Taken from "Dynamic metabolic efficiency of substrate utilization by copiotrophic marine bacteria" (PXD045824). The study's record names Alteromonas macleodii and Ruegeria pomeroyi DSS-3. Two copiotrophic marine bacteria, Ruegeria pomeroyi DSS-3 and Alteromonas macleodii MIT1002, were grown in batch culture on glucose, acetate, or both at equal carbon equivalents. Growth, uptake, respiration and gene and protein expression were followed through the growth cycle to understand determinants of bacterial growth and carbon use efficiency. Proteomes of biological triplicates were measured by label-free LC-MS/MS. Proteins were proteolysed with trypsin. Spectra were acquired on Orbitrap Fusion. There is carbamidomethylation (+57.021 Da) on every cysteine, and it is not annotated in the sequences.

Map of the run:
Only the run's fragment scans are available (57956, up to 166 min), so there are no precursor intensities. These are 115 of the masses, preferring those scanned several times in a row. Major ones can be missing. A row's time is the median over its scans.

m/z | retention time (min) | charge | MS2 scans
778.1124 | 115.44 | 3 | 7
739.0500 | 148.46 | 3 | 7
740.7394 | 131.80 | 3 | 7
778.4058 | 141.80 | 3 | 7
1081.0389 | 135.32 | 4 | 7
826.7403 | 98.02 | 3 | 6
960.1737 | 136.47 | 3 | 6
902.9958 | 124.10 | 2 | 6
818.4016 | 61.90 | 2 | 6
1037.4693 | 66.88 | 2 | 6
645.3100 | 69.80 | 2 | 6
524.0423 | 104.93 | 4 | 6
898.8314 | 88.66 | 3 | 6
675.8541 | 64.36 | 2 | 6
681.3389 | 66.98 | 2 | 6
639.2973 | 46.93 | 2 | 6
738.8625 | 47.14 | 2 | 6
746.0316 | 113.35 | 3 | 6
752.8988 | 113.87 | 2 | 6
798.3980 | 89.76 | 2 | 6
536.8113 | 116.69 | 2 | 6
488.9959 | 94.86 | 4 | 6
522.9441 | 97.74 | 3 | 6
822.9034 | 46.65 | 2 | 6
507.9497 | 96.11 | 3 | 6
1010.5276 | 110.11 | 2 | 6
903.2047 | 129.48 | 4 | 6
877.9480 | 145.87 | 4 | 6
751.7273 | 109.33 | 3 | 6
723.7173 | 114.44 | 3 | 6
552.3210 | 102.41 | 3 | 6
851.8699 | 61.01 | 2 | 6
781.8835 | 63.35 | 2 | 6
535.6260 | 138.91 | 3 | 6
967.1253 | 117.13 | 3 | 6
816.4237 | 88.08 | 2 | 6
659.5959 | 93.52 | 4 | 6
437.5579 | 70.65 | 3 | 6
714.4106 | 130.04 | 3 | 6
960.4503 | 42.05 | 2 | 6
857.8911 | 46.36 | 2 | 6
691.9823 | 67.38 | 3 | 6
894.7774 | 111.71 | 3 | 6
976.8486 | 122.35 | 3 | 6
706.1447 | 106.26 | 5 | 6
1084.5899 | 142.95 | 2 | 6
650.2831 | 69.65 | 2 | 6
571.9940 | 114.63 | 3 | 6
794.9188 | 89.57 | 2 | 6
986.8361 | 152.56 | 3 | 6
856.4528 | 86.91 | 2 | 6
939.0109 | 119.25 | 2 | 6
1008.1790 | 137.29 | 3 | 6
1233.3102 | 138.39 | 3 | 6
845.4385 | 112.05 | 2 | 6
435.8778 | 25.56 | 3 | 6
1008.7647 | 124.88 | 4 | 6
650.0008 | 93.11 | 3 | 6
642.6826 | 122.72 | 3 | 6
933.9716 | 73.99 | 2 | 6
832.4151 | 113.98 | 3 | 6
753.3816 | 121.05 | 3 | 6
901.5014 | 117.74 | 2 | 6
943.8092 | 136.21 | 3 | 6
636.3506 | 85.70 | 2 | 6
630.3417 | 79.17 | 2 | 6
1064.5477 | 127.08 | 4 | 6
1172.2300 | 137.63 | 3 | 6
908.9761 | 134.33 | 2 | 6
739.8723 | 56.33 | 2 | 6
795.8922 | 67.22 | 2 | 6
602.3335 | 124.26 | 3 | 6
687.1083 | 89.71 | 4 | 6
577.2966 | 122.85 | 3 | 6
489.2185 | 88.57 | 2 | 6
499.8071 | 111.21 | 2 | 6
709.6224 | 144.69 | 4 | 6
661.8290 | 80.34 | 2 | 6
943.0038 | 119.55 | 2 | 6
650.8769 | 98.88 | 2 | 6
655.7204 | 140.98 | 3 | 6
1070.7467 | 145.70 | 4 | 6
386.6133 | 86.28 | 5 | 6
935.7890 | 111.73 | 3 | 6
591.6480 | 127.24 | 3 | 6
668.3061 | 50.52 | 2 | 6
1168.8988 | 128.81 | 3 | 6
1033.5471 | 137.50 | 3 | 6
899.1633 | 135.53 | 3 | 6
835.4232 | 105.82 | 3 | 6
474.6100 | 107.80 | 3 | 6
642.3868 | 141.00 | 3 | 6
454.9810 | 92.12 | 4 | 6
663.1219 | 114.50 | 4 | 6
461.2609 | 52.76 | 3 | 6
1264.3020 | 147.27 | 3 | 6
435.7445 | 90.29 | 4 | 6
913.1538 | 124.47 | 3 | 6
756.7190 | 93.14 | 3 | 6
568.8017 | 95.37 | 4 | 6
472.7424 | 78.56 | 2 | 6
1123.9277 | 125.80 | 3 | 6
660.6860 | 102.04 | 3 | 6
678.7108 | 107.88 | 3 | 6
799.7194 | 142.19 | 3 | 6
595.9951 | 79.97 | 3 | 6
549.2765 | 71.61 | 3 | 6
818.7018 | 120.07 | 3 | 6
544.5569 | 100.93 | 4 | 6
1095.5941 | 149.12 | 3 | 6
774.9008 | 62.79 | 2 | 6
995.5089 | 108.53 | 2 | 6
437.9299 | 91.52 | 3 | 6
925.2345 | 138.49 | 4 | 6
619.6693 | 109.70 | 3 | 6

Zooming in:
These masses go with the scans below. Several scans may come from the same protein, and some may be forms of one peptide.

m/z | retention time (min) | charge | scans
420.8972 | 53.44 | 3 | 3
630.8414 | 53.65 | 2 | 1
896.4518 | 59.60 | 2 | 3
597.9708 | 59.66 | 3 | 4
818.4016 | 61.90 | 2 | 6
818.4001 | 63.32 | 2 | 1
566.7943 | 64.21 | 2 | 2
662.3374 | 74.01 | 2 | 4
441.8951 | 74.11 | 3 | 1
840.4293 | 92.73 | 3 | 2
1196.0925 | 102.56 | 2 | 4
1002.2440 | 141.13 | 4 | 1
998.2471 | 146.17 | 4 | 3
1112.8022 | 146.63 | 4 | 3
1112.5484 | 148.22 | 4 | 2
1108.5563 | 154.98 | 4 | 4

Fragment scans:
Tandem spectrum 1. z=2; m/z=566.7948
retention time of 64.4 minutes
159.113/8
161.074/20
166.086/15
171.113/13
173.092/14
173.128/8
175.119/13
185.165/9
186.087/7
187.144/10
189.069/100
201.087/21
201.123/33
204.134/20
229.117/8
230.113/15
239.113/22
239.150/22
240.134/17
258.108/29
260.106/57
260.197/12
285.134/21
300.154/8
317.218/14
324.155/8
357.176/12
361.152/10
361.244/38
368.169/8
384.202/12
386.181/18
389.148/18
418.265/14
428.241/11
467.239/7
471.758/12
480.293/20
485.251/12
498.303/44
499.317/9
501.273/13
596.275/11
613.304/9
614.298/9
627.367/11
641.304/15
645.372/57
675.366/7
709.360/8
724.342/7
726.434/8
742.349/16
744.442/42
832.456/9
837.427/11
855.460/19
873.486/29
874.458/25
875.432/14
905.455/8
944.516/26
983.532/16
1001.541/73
Hits:
1. MGAEVFHTLK - 99%
Protein: Enolase (eno, Q5LQL4)
Peak annotations: 260.20 = y2, 361.24 = y3, 498.30 = y4, 645.37 = y5, 744.44 = y6, 873.49 = y7, 944.52 = y8, 1001.54 = y9, 501.27 = y9(2+), 189.07 = b2, 260.11 = b3, 389.15 = b4, 480.29 = y4-H2O, 627.37 = y5-H2O, 726.43 = y6-H2O, 428.24 = y7-H2O(2+), 983.53 = y9-H2O, 161.07 = a2, 361.15 = a4, 173.09 = internal AE-CO, 201.09 = internal AE, 201.12 = internal EV-CO, 229.12 = internal EV, 239.11 = internal HT, 258.11 = internal GAE, 285.13 = internal FH, 300.15 = internal AEV, 357.18 = internal GAEV, 368.17 = internal FHT-H2O, 384.20 = internal VFH, 386.18 = internal FHT, 485.25 = internal VFHT

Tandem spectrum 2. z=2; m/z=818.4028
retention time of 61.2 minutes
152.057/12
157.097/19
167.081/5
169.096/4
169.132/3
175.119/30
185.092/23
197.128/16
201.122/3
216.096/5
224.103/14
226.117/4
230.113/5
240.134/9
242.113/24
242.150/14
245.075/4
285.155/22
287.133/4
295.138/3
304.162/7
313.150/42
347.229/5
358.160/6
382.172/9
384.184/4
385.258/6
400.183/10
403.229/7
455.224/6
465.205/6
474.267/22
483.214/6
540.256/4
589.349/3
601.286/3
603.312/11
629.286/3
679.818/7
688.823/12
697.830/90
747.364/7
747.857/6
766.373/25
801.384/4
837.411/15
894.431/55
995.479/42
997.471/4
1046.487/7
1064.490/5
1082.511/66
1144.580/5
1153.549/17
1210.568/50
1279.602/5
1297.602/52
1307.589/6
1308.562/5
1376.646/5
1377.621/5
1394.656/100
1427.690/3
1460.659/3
Hits:
1. AAVPSGASTGAYEAVER - 99%
Protein: Enolase (eno, Q5LQL4)
Peak annotations: 175.12 = y1, 304.16 = y2, 403.23 = y3, 474.27 = y4, 603.31 = y5, 766.37 = y6, 837.41 = y7, 894.43 = y8, 995.48 = y9, 1082.51 = y10, 1153.55 = y11, 1210.57 = y12, 1297.60 = y13, 1394.66 = y14, 697.83 = y14(2+), 747.36 = y15(2+), 242.15 = b3, 287.13 = y2-NH3, 1279.60 = y13-H2O, 1376.65 = y14-H2O, 1377.62 = y14-NH3, 688.82 = y14-H2O(2+), 157.10 = internal PS-CO, 167.08 = internal PS-H2O, 169.13 = internal VP-CO, 185.09 = internal PS, 197.13 = internal VP, 216.10 = internal SGA, 224.10 = internal PSG-H2O, 230.11 = internal TGA, 242.11 = internal PSG, 313.15 = internal PSGA, 400.18 = internal PSGAS

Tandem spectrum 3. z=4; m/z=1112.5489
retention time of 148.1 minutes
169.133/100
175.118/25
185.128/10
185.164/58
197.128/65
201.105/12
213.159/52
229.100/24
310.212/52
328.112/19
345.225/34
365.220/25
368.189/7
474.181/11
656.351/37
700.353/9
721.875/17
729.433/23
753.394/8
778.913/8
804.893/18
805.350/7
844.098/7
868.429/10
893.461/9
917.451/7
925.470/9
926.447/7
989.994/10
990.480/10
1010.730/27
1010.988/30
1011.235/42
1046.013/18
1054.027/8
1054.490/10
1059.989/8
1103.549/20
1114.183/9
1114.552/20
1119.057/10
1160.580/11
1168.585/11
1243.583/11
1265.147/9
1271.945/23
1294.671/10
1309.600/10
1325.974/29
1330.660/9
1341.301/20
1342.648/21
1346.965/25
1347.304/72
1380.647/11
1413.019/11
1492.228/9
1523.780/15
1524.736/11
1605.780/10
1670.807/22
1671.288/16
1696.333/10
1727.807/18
Hits:
1. VLPVPMMNIINGGEHADNPIDIQEFM(ox)IMPVAAEDIRDAVR - 65%
2. VLPVPMM(ox)NIINGGEHADNPIDIQEFMIMPVAAEDIRDAVR - 10%
3. VLPVPM(ox)MNIINGGEHADNPIDIQEFMIMPVAAEDIRDAVR - 10%
Positional isomers that this scan does not fully resolve.
Protein: Enolase (eno, Q5LQL4)
Peak annotations (top candidate): 175.12 = y1, 345.23 = y3, 729.43 = y6, 365.22 = y6(2+), 656.35 = y12(2+), 721.88 = y13(2+), 925.47 = y16(2+), 989.99 = y17(2+), 1054.03 = y18(2+), 1346.97 = y36(3+), 213.16 = b2, 310.21 = b3, 1114.55 = b21(2+), 1294.67 = y12-NH3, 185.16 = a2, 474.18 = internal PMMN, 700.35 = internal PMMNII, 1347.30 = y36(3+) iso1

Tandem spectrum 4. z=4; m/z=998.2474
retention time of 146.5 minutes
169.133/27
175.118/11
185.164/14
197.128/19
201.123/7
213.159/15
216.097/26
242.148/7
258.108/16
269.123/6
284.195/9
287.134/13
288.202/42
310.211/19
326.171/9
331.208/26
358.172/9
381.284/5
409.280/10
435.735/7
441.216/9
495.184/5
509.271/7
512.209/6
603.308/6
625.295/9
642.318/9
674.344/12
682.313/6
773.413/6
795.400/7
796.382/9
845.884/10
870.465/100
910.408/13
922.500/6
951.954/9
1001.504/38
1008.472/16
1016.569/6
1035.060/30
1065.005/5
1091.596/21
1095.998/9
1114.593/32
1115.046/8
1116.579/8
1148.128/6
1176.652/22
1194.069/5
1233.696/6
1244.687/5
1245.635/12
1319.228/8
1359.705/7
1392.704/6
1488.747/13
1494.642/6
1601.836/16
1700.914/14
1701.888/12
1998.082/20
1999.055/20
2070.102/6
Hits:
1. VLPVPMMNIINGGEHADNPIDIQEFMIMPVAAEDIR - 90%
Protein: Enolase (eno, Q5LQL4)
Peak annotations: 175.12 = y1, 288.20 = y2, 603.31 = y5, 674.34 = y6, 773.41 = y7, 870.47 = y8, 435.74 = y8(2+), 1001.50 = y9, 1114.59 = y10, 1245.64 = y11, 1392.70 = y12, 213.16 = b2, 310.21 = b3, 409.28 = b4, 951.95 = b18(2+), 1091.60 = b10-NH3, 185.16 = a2, 381.28 = a4, 169.13 = internal PV-CO, 197.13 = internal PV, 242.15 = internal IQ, 258.11 = internal QE, 326.17 = internal PID
Looks chimeric with: NTAAGNLGLIAPTVVIEDDIKELTVDGVR/3 at m/z 998.55, with 216.10 = b2, 287.13 = b3, 331.21 = y3, 358.17 = b4, 642.32 = b7, 1016.57 = y9, 1244.69 = y11, 1359.71 = y12, 1488.75 = y13, 1601.84 = y14, 1998.08 = y18

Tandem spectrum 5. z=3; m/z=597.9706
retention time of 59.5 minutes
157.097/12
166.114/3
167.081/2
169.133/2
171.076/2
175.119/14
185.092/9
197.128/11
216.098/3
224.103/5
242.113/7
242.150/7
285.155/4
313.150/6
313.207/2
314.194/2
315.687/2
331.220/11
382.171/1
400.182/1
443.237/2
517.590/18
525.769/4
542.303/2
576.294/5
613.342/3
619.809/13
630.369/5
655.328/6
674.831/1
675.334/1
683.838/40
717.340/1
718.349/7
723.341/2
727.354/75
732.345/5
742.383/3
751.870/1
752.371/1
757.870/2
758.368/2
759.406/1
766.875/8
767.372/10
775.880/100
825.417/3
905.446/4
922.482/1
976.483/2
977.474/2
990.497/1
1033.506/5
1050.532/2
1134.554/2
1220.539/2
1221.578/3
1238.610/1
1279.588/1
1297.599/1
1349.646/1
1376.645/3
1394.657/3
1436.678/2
Relative to scan 2, the neutral mass is about 156.10 Da heavier. The peaks in common include that scan's b3 and y1. Moved by the same mass, divided by the ion's charge: scan 2's y4 to 630.37 (y5 here), y5 to 759.41 (y6 here), y8 to 1050.53 (y9 here), y10 to 1238.61 (y11 here), y14(2+) to 775.88 (y15(2+) here).
Hits:
1. AAVPSGASTGAYEAVERR - 99%
Protein: Enolase (eno, Q5LQL4)
Peak annotations: 175.12 = y1, 331.22 = y2, 166.11 = y2(2+), 630.37 = y5, 315.69 = y5(2+), 759.41 = y6, 1050.53 = y9, 525.77 = y9(2+), 576.29 = y10(2+), 1238.61 = y11, 619.81 = y11(2+), 655.33 = y12(2+), 683.84 = y13(2+), 727.35 = y14(2+), 775.88 = y15(2+), 517.59 = y15(3+), 825.42 = y16(2+), 242.15 = b3, 313.21 = y2-H2O, 314.19 = y2-NH3, 443.24 = y3-NH3, 542.30 = y4-NH3, 613.34 = y5-NH3, 905.45 = y7-NH3, 976.48 = y8-NH3, 1134.55 = y10-NH3, 1221.58 = y11-NH3, 1349.65 = y13-NH3, 674.83 = y13-H2O(2+), 1436.68 = y14-NH3, 718.35 = y14-H2O(2+), 766.88 = y15-H2O(2+), 767.37 = y15-NH3(2+), 157.10 = internal PS-CO, 167.08 = internal PS-H2O, 169.13 = internal VP-CO, 185.09 = internal PS, 197.13 = internal VP, 216.10 = internal SGA, 224.10 = internal PSG-H2O, 242.11 = internal PSG, 313.15 = internal PSGA, 400.18 = internal PSGAS, 675.33 = y13-H2O(2+) iso1

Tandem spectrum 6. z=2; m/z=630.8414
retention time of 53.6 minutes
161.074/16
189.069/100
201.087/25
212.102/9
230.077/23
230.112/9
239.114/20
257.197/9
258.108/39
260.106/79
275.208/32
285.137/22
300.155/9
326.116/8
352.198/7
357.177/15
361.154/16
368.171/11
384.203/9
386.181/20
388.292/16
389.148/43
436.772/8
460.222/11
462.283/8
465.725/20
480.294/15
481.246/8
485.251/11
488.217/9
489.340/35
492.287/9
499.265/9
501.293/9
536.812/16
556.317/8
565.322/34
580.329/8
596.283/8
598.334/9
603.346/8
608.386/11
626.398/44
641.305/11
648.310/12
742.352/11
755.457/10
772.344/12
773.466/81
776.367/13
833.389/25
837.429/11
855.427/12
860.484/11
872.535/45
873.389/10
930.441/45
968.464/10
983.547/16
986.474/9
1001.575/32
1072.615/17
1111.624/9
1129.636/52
Compared with scan 1, this peptide measures about 128.09 Da heavier. The peaks in common include scan 1's b2, b3 and b4. Moved by the same mass: scan 1's y2 to 388.29 (y3 here), y3 to 489.34 (y4 here), y4 to 626.40 (y5 here), y5 to 773.47 (y6 here), y6 to 872.54 (y7 here).
Hits:
1. MGAEVFHTLKK - 99%
Protein: Enolase (eno, Q5LQL4)
Peak annotations: 275.21 = y2, 388.29 = y3, 489.34 = y4, 626.40 = y5, 773.47 = y6, 872.54 = y7, 436.77 = y7(2+), 1001.58 = y8, 501.29 = y8(2+), 1072.62 = y9, 536.81 = y9(2+), 1129.64 = y10, 565.32 = y10(2+), 189.07 = b2, 260.11 = b3, 389.15 = b4, 488.22 = b5, 772.34 = b7, 873.39 = b8, 986.47 = b9, 257.20 = y2-H2O, 608.39 = y5-H2O, 755.46 = y6-H2O, 492.29 = y8-H2O(2+), 1111.62 = y10-H2O, 556.32 = y10-H2O(2+), 968.46 = b9-H2O, 161.07 = a2, 361.15 = a4, 460.22 = a5, 201.09 = internal AE, 239.11 = internal HT, 258.11 = internal GAE, 285.14 = internal FH, 300.16 = internal AEV, 352.20 = internal HTL, 357.18 = internal GAEV, 368.17 = internal FHT-H2O, 384.20 = internal VFH, 386.18 = internal FHT, 480.29 = internal HTLK, 485.25 = internal VFHT, 499.27 = internal FHTL

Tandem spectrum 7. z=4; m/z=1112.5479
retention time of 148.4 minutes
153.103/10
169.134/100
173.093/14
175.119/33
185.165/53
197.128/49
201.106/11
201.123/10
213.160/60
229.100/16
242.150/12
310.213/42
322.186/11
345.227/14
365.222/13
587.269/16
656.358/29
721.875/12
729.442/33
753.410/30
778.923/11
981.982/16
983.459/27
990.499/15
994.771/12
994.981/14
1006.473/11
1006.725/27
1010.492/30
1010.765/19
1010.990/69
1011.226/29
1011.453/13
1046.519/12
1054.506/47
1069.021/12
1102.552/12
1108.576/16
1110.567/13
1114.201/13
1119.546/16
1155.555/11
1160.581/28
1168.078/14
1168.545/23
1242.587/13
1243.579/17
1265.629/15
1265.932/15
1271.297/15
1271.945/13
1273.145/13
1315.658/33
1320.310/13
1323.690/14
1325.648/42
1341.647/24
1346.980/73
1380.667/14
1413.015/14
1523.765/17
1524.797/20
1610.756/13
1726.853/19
Compared with scan 4, the neutral mass is about 457.20 Da heavier. Shared peaks include that scan's b2, b3 and y1.
Hits:
1. VLPVPMMNIINGGEHADNPIDIQEFM(ox)IMPVAAEDIRDAVR - 85%
Protein: Enolase (eno, Q5LQL4)
Peak annotations: 175.12 = y1, 345.23 = y3, 729.44 = y6, 365.22 = y6(2+), 656.36 = y12(2+), 721.88 = y13(2+), 1110.57 = y19(2+), 1168.08 = y20(2+), 1273.15 = y22(2+), 1726.85 = y31(2+), 1346.98 = y36(3+), 213.16 = b2, 310.21 = b3, 185.17 = a2, 242.15 = internal VAA, 587.27 = internal PMMNI

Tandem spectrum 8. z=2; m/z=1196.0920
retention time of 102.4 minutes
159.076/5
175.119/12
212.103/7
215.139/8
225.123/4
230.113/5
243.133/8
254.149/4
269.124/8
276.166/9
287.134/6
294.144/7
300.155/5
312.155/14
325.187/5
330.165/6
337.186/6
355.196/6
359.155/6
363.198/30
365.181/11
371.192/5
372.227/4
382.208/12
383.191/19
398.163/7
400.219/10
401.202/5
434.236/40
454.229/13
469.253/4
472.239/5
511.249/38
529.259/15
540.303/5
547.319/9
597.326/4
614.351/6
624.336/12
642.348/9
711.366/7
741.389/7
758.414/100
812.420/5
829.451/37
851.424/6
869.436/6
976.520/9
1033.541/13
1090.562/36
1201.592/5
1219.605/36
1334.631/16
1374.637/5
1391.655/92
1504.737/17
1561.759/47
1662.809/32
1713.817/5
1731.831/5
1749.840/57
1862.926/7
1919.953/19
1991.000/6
Hits:
1. ELSAAGLSTGIGDEGGFAPNIASTR - 99%
Protein: Enolase (eno, Q5LQL4)
Peak annotations: 175.12 = y1, 276.17 = y2, 363.20 = y3, 434.24 = y4, 547.32 = y5, 758.41 = y7, 829.45 = y8, 976.52 = y9, 1033.54 = y10, 1090.56 = y11, 1219.61 = y12, 1334.63 = y13, 1391.66 = y14, 1504.74 = y15, 1561.76 = y16, 1662.81 = y17, 1749.84 = y18, 1862.93 = y19, 1919.95 = y20, 243.13 = b2, 330.17 = b3, 401.20 = b4, 472.24 = b5, 529.26 = b6, 642.35 = b7, 741.39 = y7-NH3, 1201.59 = y12-H2O, 1374.64 = y14-NH3, 1731.83 = y18-H2O, 225.12 = b2-H2O, 312.16 = b3-H2O, 383.19 = b4-H2O, 454.23 = b5-H2O, 511.25 = b6-H2O, 624.34 = b7-H2O, 711.37 = b8-H2O, 812.42 = b9-H2O, 869.44 = b10-H2O, 215.14 = a2, 614.35 = a7, 159.08 = internal SA, 212.10 = internal PN, 230.11 = internal SAA, 287.13 = internal SAAG, 325.19 = internal PNI

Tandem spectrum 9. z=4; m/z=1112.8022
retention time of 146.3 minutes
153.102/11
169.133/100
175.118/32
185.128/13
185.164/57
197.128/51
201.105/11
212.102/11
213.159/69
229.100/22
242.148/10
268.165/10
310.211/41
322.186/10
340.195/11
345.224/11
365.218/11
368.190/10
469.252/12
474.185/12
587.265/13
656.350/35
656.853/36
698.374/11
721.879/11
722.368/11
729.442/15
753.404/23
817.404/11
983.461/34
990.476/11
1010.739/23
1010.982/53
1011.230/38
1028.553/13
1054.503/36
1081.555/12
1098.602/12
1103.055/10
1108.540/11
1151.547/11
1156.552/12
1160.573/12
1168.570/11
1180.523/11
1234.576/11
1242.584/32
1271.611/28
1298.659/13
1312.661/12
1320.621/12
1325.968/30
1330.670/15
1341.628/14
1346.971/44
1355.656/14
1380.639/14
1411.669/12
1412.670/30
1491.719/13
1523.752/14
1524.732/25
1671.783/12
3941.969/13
Hits: none found

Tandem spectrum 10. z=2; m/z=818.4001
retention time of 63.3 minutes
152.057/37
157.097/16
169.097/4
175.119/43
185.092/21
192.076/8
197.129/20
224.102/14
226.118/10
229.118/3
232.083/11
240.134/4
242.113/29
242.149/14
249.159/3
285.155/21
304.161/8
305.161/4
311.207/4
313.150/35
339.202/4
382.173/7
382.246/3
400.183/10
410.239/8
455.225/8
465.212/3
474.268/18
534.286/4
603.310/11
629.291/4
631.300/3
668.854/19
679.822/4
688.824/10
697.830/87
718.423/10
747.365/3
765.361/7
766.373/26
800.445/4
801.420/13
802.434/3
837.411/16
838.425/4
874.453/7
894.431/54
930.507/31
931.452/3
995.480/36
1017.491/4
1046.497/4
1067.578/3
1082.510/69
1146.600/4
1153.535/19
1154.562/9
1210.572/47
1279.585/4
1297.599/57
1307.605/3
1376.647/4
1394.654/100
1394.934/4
Same precursor as scan 2, but 2 min later. The peaks in common include scan 2's y8, y9, y10, y12, y13, y14, y14(2+) and y15(2+).
Hits:
1. AAVPSGASTGAYEAVER - 99%
Protein: Enolase (eno, Q5LQL4)
Peak annotations: 175.12 = y1, 304.16 = y2, 474.27 = y4, 603.31 = y5, 766.37 = y6, 837.41 = y7, 894.43 = y8, 995.48 = y9, 1082.51 = y10, 1210.57 = y12, 1297.60 = y13, 1394.65 = y14, 697.83 = y14(2+), 747.37 = y15(2+), 242.15 = b3, 339.20 = b4, 1279.59 = y13-H2O, 1376.65 = y14-H2O, 688.82 = y14-H2O(2+), 311.21 = a4, 157.10 = internal PS-CO, 185.09 = internal PS, 197.13 = internal VP, 224.10 = internal PSG-H2O, 229.12 = internal VE, 242.11 = internal PSG, 313.15 = internal PSGA, 400.18 = internal PSGAS

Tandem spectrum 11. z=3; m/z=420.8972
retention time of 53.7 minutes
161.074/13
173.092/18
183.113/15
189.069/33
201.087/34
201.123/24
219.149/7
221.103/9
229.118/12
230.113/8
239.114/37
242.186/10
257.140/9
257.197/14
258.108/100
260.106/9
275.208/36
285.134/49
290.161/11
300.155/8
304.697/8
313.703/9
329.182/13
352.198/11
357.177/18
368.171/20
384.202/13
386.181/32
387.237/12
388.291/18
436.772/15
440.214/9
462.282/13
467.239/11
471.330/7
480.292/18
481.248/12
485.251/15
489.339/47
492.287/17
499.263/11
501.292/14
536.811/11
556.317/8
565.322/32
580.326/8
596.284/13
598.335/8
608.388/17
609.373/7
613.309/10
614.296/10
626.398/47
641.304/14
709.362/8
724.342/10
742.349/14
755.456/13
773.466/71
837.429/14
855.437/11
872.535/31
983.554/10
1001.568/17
Same neutral mass as scan 6, at another charge and at about the same time. Recurring here: that scan's y5, y6, y7, y7(2+), y8, y8(2+), y9(2+) and y10(2+).
Hits:
1. MGAEVFHTLKK - 99%
Protein: Enolase (eno, Q5LQL4)
Peak annotations: 275.21 = y2, 388.29 = y3, 489.34 = y4, 626.40 = y5, 313.70 = y5(2+), 773.47 = y6, 387.24 = y6(2+), 872.54 = y7, 436.77 = y7(2+), 1001.57 = y8, 501.29 = y8(2+), 536.81 = y9(2+), 565.32 = y10(2+), 189.07 = b2, 260.11 = b3, 257.20 = y2-H2O, 471.33 = y4-H2O, 608.39 = y5-H2O, 609.37 = y5-NH3, 304.70 = y5-H2O(2+), 755.46 = y6-H2O, 492.29 = y8-H2O(2+), 556.32 = y10-H2O(2+), 161.07 = a2, 173.09 = internal AE-CO, 201.09 = internal AE, 201.12 = internal EV-CO, 221.10 = internal HT-H2O, 229.12 = internal EV, 239.11 = internal HT, 242.19 = internal LK, 257.14 = internal FH-CO, 258.11 = internal GAE, 285.13 = internal FH, 300.16 = internal AEV, 352.20 = internal HTL, 357.18 = internal GAEV, 368.17 = internal FHT-H2O, 384.20 = internal VFH, 386.18 = internal FHT, 480.29 = internal HTLK, 485.25 = internal VFHT, 499.26 = internal FHTL

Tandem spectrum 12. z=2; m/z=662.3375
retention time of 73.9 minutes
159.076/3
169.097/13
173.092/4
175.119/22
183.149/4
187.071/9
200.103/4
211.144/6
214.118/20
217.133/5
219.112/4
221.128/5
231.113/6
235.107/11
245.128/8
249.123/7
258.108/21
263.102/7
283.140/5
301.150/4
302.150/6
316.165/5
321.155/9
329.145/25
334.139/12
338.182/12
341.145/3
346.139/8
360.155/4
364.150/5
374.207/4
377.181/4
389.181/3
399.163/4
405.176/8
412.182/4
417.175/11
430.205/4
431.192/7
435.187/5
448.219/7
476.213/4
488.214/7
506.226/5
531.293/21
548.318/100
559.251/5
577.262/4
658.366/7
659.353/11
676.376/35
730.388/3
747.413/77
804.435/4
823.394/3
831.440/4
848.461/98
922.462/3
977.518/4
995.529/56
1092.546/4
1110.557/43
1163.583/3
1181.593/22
Hits:
1. AAADFTAQPLYR - 99%
Protein: Enolase (eno, Q5LQL4)
Peak annotations: 175.12 = y1, 338.18 = y2, 548.32 = y4, 676.38 = y5, 747.41 = y6, 374.21 = y6(2+), 848.46 = y7, 995.53 = y8, 1110.56 = y9, 1181.59 = y10, 214.12 = b3, 329.15 = b4, 476.21 = b5, 577.26 = b6, 321.16 = y2-NH3, 531.29 = y4-NH3, 659.35 = y5-NH3, 730.39 = y6-NH3, 831.44 = y7-NH3, 977.52 = y8-H2O, 1092.55 = y9-H2O, 1163.58 = y10-H2O, 559.25 = b6-H2O, 301.15 = a4, 448.22 = a5, 159.08 = internal AD-CO, 173.09 = internal TA, 183.15 = internal PL-CO, 187.07 = internal AD, 200.10 = internal AQ, 211.14 = internal PL, 221.13 = internal FT-CO, 231.11 = internal FT-H2O, 235.11 = internal DF-CO, 249.12 = internal FT, 258.11 = internal AAD, 263.10 = internal DF, 334.14 = internal ADF, 346.14 = internal DFT-H2O, 364.15 = internal DFT, 405.18 = internal AADF, 435.19 = internal ADFT

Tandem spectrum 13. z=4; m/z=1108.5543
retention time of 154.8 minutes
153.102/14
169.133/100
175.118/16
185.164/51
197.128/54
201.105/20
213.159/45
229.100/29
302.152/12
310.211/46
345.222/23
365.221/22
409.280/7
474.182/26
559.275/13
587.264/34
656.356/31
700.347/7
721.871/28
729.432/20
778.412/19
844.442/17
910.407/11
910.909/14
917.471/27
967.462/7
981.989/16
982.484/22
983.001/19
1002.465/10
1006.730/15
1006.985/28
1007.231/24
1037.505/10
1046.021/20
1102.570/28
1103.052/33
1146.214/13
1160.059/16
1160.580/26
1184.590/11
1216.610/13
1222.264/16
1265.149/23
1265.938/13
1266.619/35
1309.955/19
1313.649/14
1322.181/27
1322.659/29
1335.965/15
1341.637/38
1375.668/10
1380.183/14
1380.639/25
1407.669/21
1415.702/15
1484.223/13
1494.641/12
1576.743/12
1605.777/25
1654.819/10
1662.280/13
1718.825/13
Against scan 7, the neutral mass is about 15.97 Da lighter. Shared peaks include that scan's b2, b3, y1, y3, y6, y6(2+), y12(2+) and y13(2+). Moved by the same mass, divided by the ion's charge: scan 7's y19(2+) to 1102.57, y22(2+) to 1265.15, y36(3+) to 1341.64.
Hits:
1. VLPVPMMNIINGGEHADNPIDIQEFMIMPVAAEDIRDAVR - 99%
Protein: Enolase (eno, Q5LQL4)
Peak annotations: 175.12 = y1, 345.22 = y3, 729.43 = y6, 365.22 = y6(2+), 656.36 = y12(2+), 721.87 = y13(2+), 778.41 = y14(2+), 917.47 = y16(2+), 981.99 = y17(2+), 1046.02 = y18(2+), 1102.57 = y19(2+), 1160.06 = y20(2+), 1216.61 = y21(2+), 1265.15 = y22(2+), 1576.74 = y28(2+), 1662.28 = y30(2+), 1718.83 = y31(2+), 1146.21 = y31(3+), 1341.64 = y36(3+), 213.16 = b2, 310.21 = b3, 409.28 = b4, 1037.51 = y18-NH3(2+), 1313.65 = y23-NH3(2+), 185.16 = a2, 169.13 = internal PV-CO, 197.13 = internal PV, 201.11 = internal PM-CO, 229.10 = internal PM, 474.18 = internal PMMN, 587.26 = internal PMMNI, 700.35 = internal PMMNII, 982.48 = y17(2+) iso1

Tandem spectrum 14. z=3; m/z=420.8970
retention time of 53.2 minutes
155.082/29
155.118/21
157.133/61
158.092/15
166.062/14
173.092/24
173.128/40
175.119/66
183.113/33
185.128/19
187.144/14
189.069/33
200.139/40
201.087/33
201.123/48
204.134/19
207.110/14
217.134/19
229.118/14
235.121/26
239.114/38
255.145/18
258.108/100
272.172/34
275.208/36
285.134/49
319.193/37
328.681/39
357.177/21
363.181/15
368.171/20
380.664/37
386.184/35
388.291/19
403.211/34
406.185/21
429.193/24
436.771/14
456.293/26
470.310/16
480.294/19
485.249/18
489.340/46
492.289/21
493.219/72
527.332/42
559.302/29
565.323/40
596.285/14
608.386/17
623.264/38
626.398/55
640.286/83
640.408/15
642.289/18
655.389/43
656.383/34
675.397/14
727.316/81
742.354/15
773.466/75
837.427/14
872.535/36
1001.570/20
The same precursor as scan 11. Shared peaks include scan 11's y3, y4, y5, y6, y7, y7(2+), y8 and y10(2+).
Hits:
1. MGAEVFHTLKK - 99%
Protein: Enolase (eno, Q5LQL4)
Peak annotations: 275.21 = y2, 388.29 = y3, 489.34 = y4, 626.40 = y5, 773.47 = y6, 872.54 = y7, 436.77 = y7(2+), 1001.57 = y8, 565.32 = y10(2+), 189.07 = b2, 608.39 = y5-H2O, 492.29 = y8-H2O(2+)

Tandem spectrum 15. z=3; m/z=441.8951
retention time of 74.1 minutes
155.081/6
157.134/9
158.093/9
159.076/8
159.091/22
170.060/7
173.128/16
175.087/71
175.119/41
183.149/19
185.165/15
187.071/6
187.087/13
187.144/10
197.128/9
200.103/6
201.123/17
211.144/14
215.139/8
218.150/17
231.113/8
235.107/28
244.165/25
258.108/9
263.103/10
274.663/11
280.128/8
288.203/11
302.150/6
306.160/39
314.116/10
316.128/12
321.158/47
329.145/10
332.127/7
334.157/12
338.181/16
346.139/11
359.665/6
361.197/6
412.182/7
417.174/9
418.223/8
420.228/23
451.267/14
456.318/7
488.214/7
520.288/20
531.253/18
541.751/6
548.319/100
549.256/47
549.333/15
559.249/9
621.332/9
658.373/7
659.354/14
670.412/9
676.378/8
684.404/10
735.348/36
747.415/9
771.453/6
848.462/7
The same neutral mass as scan 12, at another charge and at about the same time. Recurring here: scan 12's b4, y1, y2, y4, y5, y6 and y7.
Hits:
1. AAADFTAQPLYR - 99%
Protein: Enolase (eno, Q5LQL4)
Peak annotations: 175.12 = y1, 338.18 = y2, 451.27 = y3, 548.32 = y4, 274.66 = y4(2+), 676.38 = y5, 747.42 = y6, 848.46 = y7, 329.15 = b4, 158.09 = y1-NH3, 321.16 = y2-NH3, 659.35 = y5-NH3, 559.25 = b6-H2O, 258.11 = internal AAD

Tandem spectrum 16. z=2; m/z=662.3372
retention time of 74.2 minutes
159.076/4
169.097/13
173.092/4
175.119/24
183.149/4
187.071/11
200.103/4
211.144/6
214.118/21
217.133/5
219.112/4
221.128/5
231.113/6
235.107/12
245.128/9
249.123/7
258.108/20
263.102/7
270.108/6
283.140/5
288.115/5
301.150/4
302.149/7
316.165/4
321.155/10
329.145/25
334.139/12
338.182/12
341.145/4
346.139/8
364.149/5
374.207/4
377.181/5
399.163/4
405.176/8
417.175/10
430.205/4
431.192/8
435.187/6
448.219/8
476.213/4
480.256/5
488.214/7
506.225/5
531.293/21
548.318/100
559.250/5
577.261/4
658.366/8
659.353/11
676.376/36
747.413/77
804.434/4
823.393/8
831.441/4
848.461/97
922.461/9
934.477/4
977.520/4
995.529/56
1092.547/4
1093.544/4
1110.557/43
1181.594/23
The same precursor as scan 12 and at about the same time. Shared peaks include scan 12's y4, y5, y6, y6(2+), y7, y8, y9 and y10.
Hits:
1. AAADFTAQPLYR - 99%
Protein: Enolase (eno, Q5LQL4)
Peak annotations: 175.12 = y1, 338.18 = y2, 548.32 = y4, 676.38 = y5, 747.41 = y6, 374.21 = y6(2+), 848.46 = y7, 995.53 = y8, 1110.56 = y9, 1181.59 = y10, 214.12 = b3, 329.15 = b4, 476.21 = b5, 577.26 = b6, 321.16 = y2-NH3, 531.29 = y4-NH3, 659.35 = y5-NH3, 831.44 = y7-NH3, 977.52 = y8-H2O, 1092.55 = y9-H2O, 559.25 = b6-H2O, 301.15 = a4, 448.22 = a5, 159.08 = internal AD-CO, 173.09 = internal TA, 183.15 = internal PL-CO, 187.07 = internal AD, 200.10 = internal AQ, 211.14 = internal PL, 221.13 = internal FT-CO, 231.11 = internal FT-H2O, 235.11 = internal DF-CO, 249.12 = internal FT, 258.11 = internal AAD, 263.10 = internal DF, 334.14 = internal ADF, 346.14 = internal DFT-H2O, 364.15 = internal DFT, 405.18 = internal AADF, 435.19 = internal ADFT, 1093.54 = y9-H2O iso1

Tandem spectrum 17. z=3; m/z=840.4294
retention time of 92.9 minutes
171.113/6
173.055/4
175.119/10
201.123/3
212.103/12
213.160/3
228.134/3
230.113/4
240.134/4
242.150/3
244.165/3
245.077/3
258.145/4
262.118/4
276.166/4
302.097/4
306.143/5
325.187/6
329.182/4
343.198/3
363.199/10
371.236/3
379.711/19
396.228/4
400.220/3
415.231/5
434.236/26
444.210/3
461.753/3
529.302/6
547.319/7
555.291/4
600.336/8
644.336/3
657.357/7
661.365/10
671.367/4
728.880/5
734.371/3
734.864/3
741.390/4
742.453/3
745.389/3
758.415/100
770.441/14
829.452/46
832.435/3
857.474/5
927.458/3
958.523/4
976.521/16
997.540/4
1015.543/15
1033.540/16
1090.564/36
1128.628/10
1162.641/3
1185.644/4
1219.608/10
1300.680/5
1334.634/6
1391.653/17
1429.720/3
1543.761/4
Against scan 8, this peptide measures about 128.10 Da heavier. Shared peaks include that scan's y7, y8, y9, y10, y11, y12, y13 and y14. Shifted by that mass: that scan's b4 to 529.30 (b5 here), b5 to 600.34 (b6 here), b6 to 657.36 (b7 here), b7 to 770.44 (b8 here).
Hits:
1. KELSAAGLSTGIGDEGGFAPNIASTR - 99%
Protein: Enolase (eno, Q5LQL4)
Peak annotations: 175.12 = y1, 276.17 = y2, 363.20 = y3, 434.24 = y4, 547.32 = y5, 661.37 = y6, 758.42 = y7, 379.71 = y7(2+), 829.45 = y8, 415.23 = y8(2+), 976.52 = y9, 1033.54 = y10, 1090.56 = y11, 1219.61 = y12, 1334.63 = y13, 1391.65 = y14, 258.15 = b2, 529.30 = b5, 600.34 = b6, 657.36 = b7, 329.18 = b7(2+), 770.44 = b8, 857.47 = b9, 958.52 = b10, 1015.54 = b11, 1128.63 = b12, 1185.64 = b13, 1300.68 = b14, 1429.72 = b15, 1543.76 = b17, 644.34 = y6-NH3, 741.39 = y7-NH3, 240.13 = b2-H2O, 997.54 = b11-H2O, 734.86 = b16-H2O(2+), 171.11 = internal GL, 173.06 = internal GD, 201.12 = internal LS, 212.10 = internal PN, 228.13 = internal NI, 230.11 = internal SAA, 242.15 = internal AGL, 245.08 = internal DE, 262.12 = internal GGF, 302.10 = internal GDE, 325.19 = internal PNI, 343.20 = internal LSAA

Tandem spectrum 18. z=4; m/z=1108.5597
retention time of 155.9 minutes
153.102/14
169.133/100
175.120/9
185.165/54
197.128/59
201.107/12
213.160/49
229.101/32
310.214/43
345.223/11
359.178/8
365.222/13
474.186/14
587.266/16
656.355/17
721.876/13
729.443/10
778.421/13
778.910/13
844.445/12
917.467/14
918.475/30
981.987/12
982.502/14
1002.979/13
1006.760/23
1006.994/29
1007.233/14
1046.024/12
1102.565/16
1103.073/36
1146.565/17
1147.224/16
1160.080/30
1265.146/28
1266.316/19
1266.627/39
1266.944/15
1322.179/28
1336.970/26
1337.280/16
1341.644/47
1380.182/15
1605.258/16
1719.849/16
Same precursor as scan 13. The peaks in common include that scan's y14(2+), y16(2+), y17(2+), y18(2+), y19(2+), y20(2+), y22(2+) and y36(3+).
Hits:
1. VLPVPMMNIINGGEHADNPIDIQEFMIMPVAAEDIRDAVR - 90%
Protein: Enolase (eno, Q5LQL4)
Peak annotations: 175.12 = y1, 345.22 = y3, 729.44 = y6, 365.22 = y6(2+), 656.36 = y12(2+), 721.88 = y13(2+), 778.42 = y14(2+), 917.47 = y16(2+), 981.99 = y17(2+), 1046.02 = y18(2+), 1102.57 = y19(2+), 1160.08 = y20(2+), 1265.15 = y22(2+), 1322.18 = y23(2+), 1605.26 = y29(2+), 1341.64 = y36(3+), 213.16 = b2, 310.21 = b3, 185.17 = a2, 169.13 = internal PV-CO, 197.13 = internal PV, 201.11 = internal PM-CO, 229.10 = internal PM, 359.18 = internal MNI, 474.19 = internal PMMN, 587.27 = internal PMMNI, 1103.07 = y19(2+) iso1

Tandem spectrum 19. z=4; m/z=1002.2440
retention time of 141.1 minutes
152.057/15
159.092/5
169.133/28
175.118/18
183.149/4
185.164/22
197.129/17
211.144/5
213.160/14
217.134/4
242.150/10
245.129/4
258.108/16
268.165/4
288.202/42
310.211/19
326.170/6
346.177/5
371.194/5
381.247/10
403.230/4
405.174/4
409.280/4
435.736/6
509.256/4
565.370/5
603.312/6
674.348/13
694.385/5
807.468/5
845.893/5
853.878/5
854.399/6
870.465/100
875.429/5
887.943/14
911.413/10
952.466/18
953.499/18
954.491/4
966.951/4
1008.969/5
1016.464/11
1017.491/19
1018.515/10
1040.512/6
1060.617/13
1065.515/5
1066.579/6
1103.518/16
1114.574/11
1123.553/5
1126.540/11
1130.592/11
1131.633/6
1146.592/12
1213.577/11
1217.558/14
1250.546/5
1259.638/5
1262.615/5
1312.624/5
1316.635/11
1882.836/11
Relative to scan 4, this peptide measures about 15.99 Da heavier. The peaks in common include scan 4's b3, b4, y1, y2, y5, y6, y8 and y8(2+). Shifted by that mass: scan 4's y9 to 1017.49, y10 to 1130.59.
Hits:
1. VLPVPMMNIINGGEHADNPIDIQEFMIM(ox)PVAAEDIR - 85%
Protein: Enolase (eno, Q5LQL4)
Peak annotations: 175.12 = y1, 288.20 = y2, 403.23 = y3, 603.31 = y5, 674.35 = y6, 870.47 = y8, 435.74 = y8(2+), 1017.49 = y9, 509.26 = y9(2+), 1130.59 = y10, 213.16 = b2, 310.21 = b3, 409.28 = b4, 953.50 = y9-CH4SO, 185.16 = a2, 169.13 = internal PV-CO, 183.15 = internal LP-CO, 197.13 = internal PV, 211.14 = internal LP, 242.15 = internal IQ, 258.11 = internal QE, 268.17 = internal PVA, 326.17 = internal PID, 371.19 = internal IQE, 405.17 = internal QEF

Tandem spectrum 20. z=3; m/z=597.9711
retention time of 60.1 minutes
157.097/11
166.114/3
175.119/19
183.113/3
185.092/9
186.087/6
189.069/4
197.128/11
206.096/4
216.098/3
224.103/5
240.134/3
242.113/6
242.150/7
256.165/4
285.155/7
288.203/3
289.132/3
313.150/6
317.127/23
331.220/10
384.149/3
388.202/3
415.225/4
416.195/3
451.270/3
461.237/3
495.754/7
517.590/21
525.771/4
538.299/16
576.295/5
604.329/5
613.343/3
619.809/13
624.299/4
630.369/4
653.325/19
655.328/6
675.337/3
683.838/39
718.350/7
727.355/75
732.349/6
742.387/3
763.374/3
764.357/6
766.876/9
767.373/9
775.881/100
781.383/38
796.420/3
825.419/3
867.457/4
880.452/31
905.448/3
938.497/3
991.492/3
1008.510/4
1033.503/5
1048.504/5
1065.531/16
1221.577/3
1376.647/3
Same precursor as scan 5. Recurring here: scan 5's y10(2+), y11(2+), y12(2+), y13(2+), y14(2+), y15(2+), y15(3+) and y16(2+).
Hits:
1. AAVPSGASTGAYEAVERR - 99%
Protein: Enolase (eno, Q5LQL4)
Peak annotations: 175.12 = y1, 331.22 = y2, 166.11 = y2(2+), 630.37 = y5, 525.77 = y9(2+), 576.30 = y10(2+), 619.81 = y11(2+), 655.33 = y12(2+), 683.84 = y13(2+), 727.36 = y14(2+), 775.88 = y15(2+), 517.59 = y15(3+), 825.42 = y16(2+), 242.15 = b3, 1033.50 = b12, 613.34 = y5-NH3, 905.45 = y7-NH3, 1221.58 = y11-NH3, 718.35 = y14-H2O(2+), 766.88 = y15-H2O(2+), 767.37 = y15-NH3(2+), 781.38 = b10-H2O, 157.10 = internal PS-CO, 185.09 = internal PS, 197.13 = internal VP, 216.10 = internal SGA, 224.10 = internal PSG-H2O, 242.11 = internal PSG, 313.15 = internal PSGA

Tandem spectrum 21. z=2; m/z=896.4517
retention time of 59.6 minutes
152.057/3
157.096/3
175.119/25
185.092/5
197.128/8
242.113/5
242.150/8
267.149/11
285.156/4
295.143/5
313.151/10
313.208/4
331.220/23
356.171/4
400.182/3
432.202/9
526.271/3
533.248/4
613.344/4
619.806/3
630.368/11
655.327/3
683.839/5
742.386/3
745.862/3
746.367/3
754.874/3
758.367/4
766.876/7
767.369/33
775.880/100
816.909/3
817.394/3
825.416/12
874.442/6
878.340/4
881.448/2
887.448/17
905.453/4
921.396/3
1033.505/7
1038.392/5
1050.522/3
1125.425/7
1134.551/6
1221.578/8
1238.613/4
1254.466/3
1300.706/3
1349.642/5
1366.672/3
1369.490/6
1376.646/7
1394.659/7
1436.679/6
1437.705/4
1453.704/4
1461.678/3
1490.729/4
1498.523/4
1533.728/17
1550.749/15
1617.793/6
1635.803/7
The same neutral mass as scan 5, in a different charge state and at about the same time. The peaks in common include scan 5's y5, y9, y11, y11(2+), y12(2+), y13(2+), y15(2+) and y16(2+).
Hits:
1. AAVPSGASTGAYEAVERR - 99%
Protein: Enolase (eno, Q5LQL4)
Peak annotations: 175.12 = y1, 331.22 = y2, 630.37 = y5, 1050.52 = y9, 1238.61 = y11, 619.81 = y11(2+), 655.33 = y12(2+), 1366.67 = y13, 683.84 = y13(2+), 1453.70 = y14, 1550.75 = y15, 775.88 = y15(2+), 825.42 = y16(2+), 242.15 = b3, 1461.68 = b16, 1617.79 = b17, 313.21 = y2-H2O, 613.34 = y5-NH3, 905.45 = y7-NH3, 1134.55 = y10-NH3, 1221.58 = y11-NH3, 1349.64 = y13-NH3, 1436.68 = y14-NH3, 1533.73 = y15-NH3, 766.88 = y15-H2O(2+), 767.37 = y15-NH3(2+), 816.91 = y16-NH3(2+), 887.45 = precursor-H2O(2+), 157.10 = internal PS-CO, 185.09 = internal PS, 197.13 = internal VP, 242.11 = internal PSG, 313.15 = internal PSGA, 400.18 = internal PSGAS
Looks chimeric with: FFEDESCGQCTPCR/2 at m/z 896.84, with 295.14 = b2, 432.20 = y3, 533.25 = y4, 1038.39 = y8, 1125.43 = y9, 1254.47 = y10, 1369.49 = y11

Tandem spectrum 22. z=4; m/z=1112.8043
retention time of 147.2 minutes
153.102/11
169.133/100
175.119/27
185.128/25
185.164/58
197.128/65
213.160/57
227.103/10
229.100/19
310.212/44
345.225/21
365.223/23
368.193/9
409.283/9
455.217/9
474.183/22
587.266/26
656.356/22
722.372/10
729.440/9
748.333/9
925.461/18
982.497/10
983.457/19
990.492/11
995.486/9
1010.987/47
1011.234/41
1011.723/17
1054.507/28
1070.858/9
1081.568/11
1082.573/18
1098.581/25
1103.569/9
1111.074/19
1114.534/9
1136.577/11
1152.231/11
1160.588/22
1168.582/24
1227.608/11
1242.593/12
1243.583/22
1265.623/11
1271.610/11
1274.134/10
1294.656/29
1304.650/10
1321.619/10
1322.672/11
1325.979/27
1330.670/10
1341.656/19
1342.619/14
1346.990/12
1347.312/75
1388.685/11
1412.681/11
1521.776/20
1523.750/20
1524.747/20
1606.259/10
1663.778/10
Hits:
1. VLPVPMMNIINGGEHADNPIDIQ(deam)EFM(ox)IMPVAAEDIRDAVR - 35%
2. VLPVPMMNIINGGEHADNPIDIQ(deam)EFMIM(ox)PVAAEDIRDAVR - 30%
3. VLPVPMMNIINGGEHADNPIDIQEFM(ox)IMPVAAEDIRDAVR via the M+1 peak - 10%
Protein: Enolase (eno, Q5LQL4), if the peptide is right
Peak annotations (top candidate): 175.12 = y1, 345.23 = y3, 729.44 = y6, 365.22 = y6(2+), 656.36 = y12(2+), 925.46 = y16(2+), 1054.51 = y18(2+), 1111.07 = y19(2+), 1168.58 = y20(2+), 1330.67 = y23(2+), 1227.61 = y33(3+), 1347.31 = y36(3+), 1412.68 = y38(3+), 213.16 = b2, 310.21 = b3, 409.28 = b4, 1114.53 = b21(2+), 1294.66 = y12-NH3, 1136.58 = y20-CH4SO(2+), 185.16 = a2, 474.18 = internal PMMN, 587.27 = internal PMMNI

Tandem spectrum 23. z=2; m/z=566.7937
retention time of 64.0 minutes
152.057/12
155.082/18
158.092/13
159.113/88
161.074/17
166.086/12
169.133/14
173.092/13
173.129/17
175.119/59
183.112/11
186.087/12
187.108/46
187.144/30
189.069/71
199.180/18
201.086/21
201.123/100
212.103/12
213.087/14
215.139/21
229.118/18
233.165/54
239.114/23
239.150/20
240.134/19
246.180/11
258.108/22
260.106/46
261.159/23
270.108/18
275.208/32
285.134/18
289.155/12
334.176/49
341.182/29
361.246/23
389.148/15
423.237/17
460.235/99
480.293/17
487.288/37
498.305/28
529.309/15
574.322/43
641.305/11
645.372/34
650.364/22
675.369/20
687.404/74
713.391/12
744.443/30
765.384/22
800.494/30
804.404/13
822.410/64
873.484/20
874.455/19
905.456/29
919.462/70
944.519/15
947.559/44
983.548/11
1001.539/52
The same precursor as scan 1 and at about the same time. Recurring here: scan 1's b4, y3, y4, y5, y6, y7, y8 and y9.
Hits:
1. MGAEVFHTLK - 99%
Protein: Enolase (eno, Q5LQL4)
Peak annotations: 361.25 = y3, 498.31 = y4, 645.37 = y5, 744.44 = y6, 873.48 = y7, 944.52 = y8, 1001.54 = y9, 189.07 = b2, 260.11 = b3, 389.15 = b4, 480.29 = y4-H2O, 161.07 = a2
Looks chimeric with: SVFIISPDKK/2 at m/z 567.33, with 187.11 = b2, 275.21 = y2, 334.18 = b3, 487.29 = y4, 574.32 = y5, 687.40 = y6, 947.56 = y8

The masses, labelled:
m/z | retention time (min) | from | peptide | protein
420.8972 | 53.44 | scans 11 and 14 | MGAEVFHTLKK | eno
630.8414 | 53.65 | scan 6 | MGAEVFHTLKK | eno
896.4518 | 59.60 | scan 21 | AAVPSGASTGAYEAVERR | eno
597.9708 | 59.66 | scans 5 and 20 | AAVPSGASTGAYEAVERR | eno
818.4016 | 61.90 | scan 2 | AAVPSGASTGAYEAVER | eno
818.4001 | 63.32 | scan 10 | AAVPSGASTGAYEAVER | eno
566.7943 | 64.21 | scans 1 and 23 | MGAEVFHTLK | eno
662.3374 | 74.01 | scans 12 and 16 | AAADFTAQPLYR | eno
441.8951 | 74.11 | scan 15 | AAADFTAQPLYR | eno
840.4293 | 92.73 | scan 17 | KELSAAGLSTGIGDEGGFAPNIASTR | eno
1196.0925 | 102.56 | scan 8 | ELSAAGLSTGIGDEGGFAPNIASTR | eno
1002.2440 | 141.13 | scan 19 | VLPVPMMNIINGGEHADNPIDIQEFMIM(ox)PVAAEDIR | eno
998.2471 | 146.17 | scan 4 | VLPVPMMNIINGGEHADNPIDIQEFMIMPVAAEDIR | eno
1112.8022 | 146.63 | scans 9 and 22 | VLPVPMMNIINGGEHADNPIDIQ(deam)EFM(ox)IMPVAAEDIRDAVR (only a guess) | eno, if the peptide is right
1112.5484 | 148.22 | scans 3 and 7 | VLPVPMMNIINGGEHADNPIDIQEFM(ox)IMPVAAEDIRDAVR | eno
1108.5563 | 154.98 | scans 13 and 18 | VLPVPMMNIINGGEHADNPIDIQEFMIMPVAAEDIRDAVR | eno

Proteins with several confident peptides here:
- Scans 1, 2, 3, 4, 5, 6, 7, 8, 10, 11, 12, 13, 14, 15, 16, 17, 18, 19, 20, 21 and 23: 9 peptides of Enolase (eno, Q5LQL4). These scans cover residues 35-52, 121-132 and 141-216 of its 425 residues. Scan 22 may belong here too.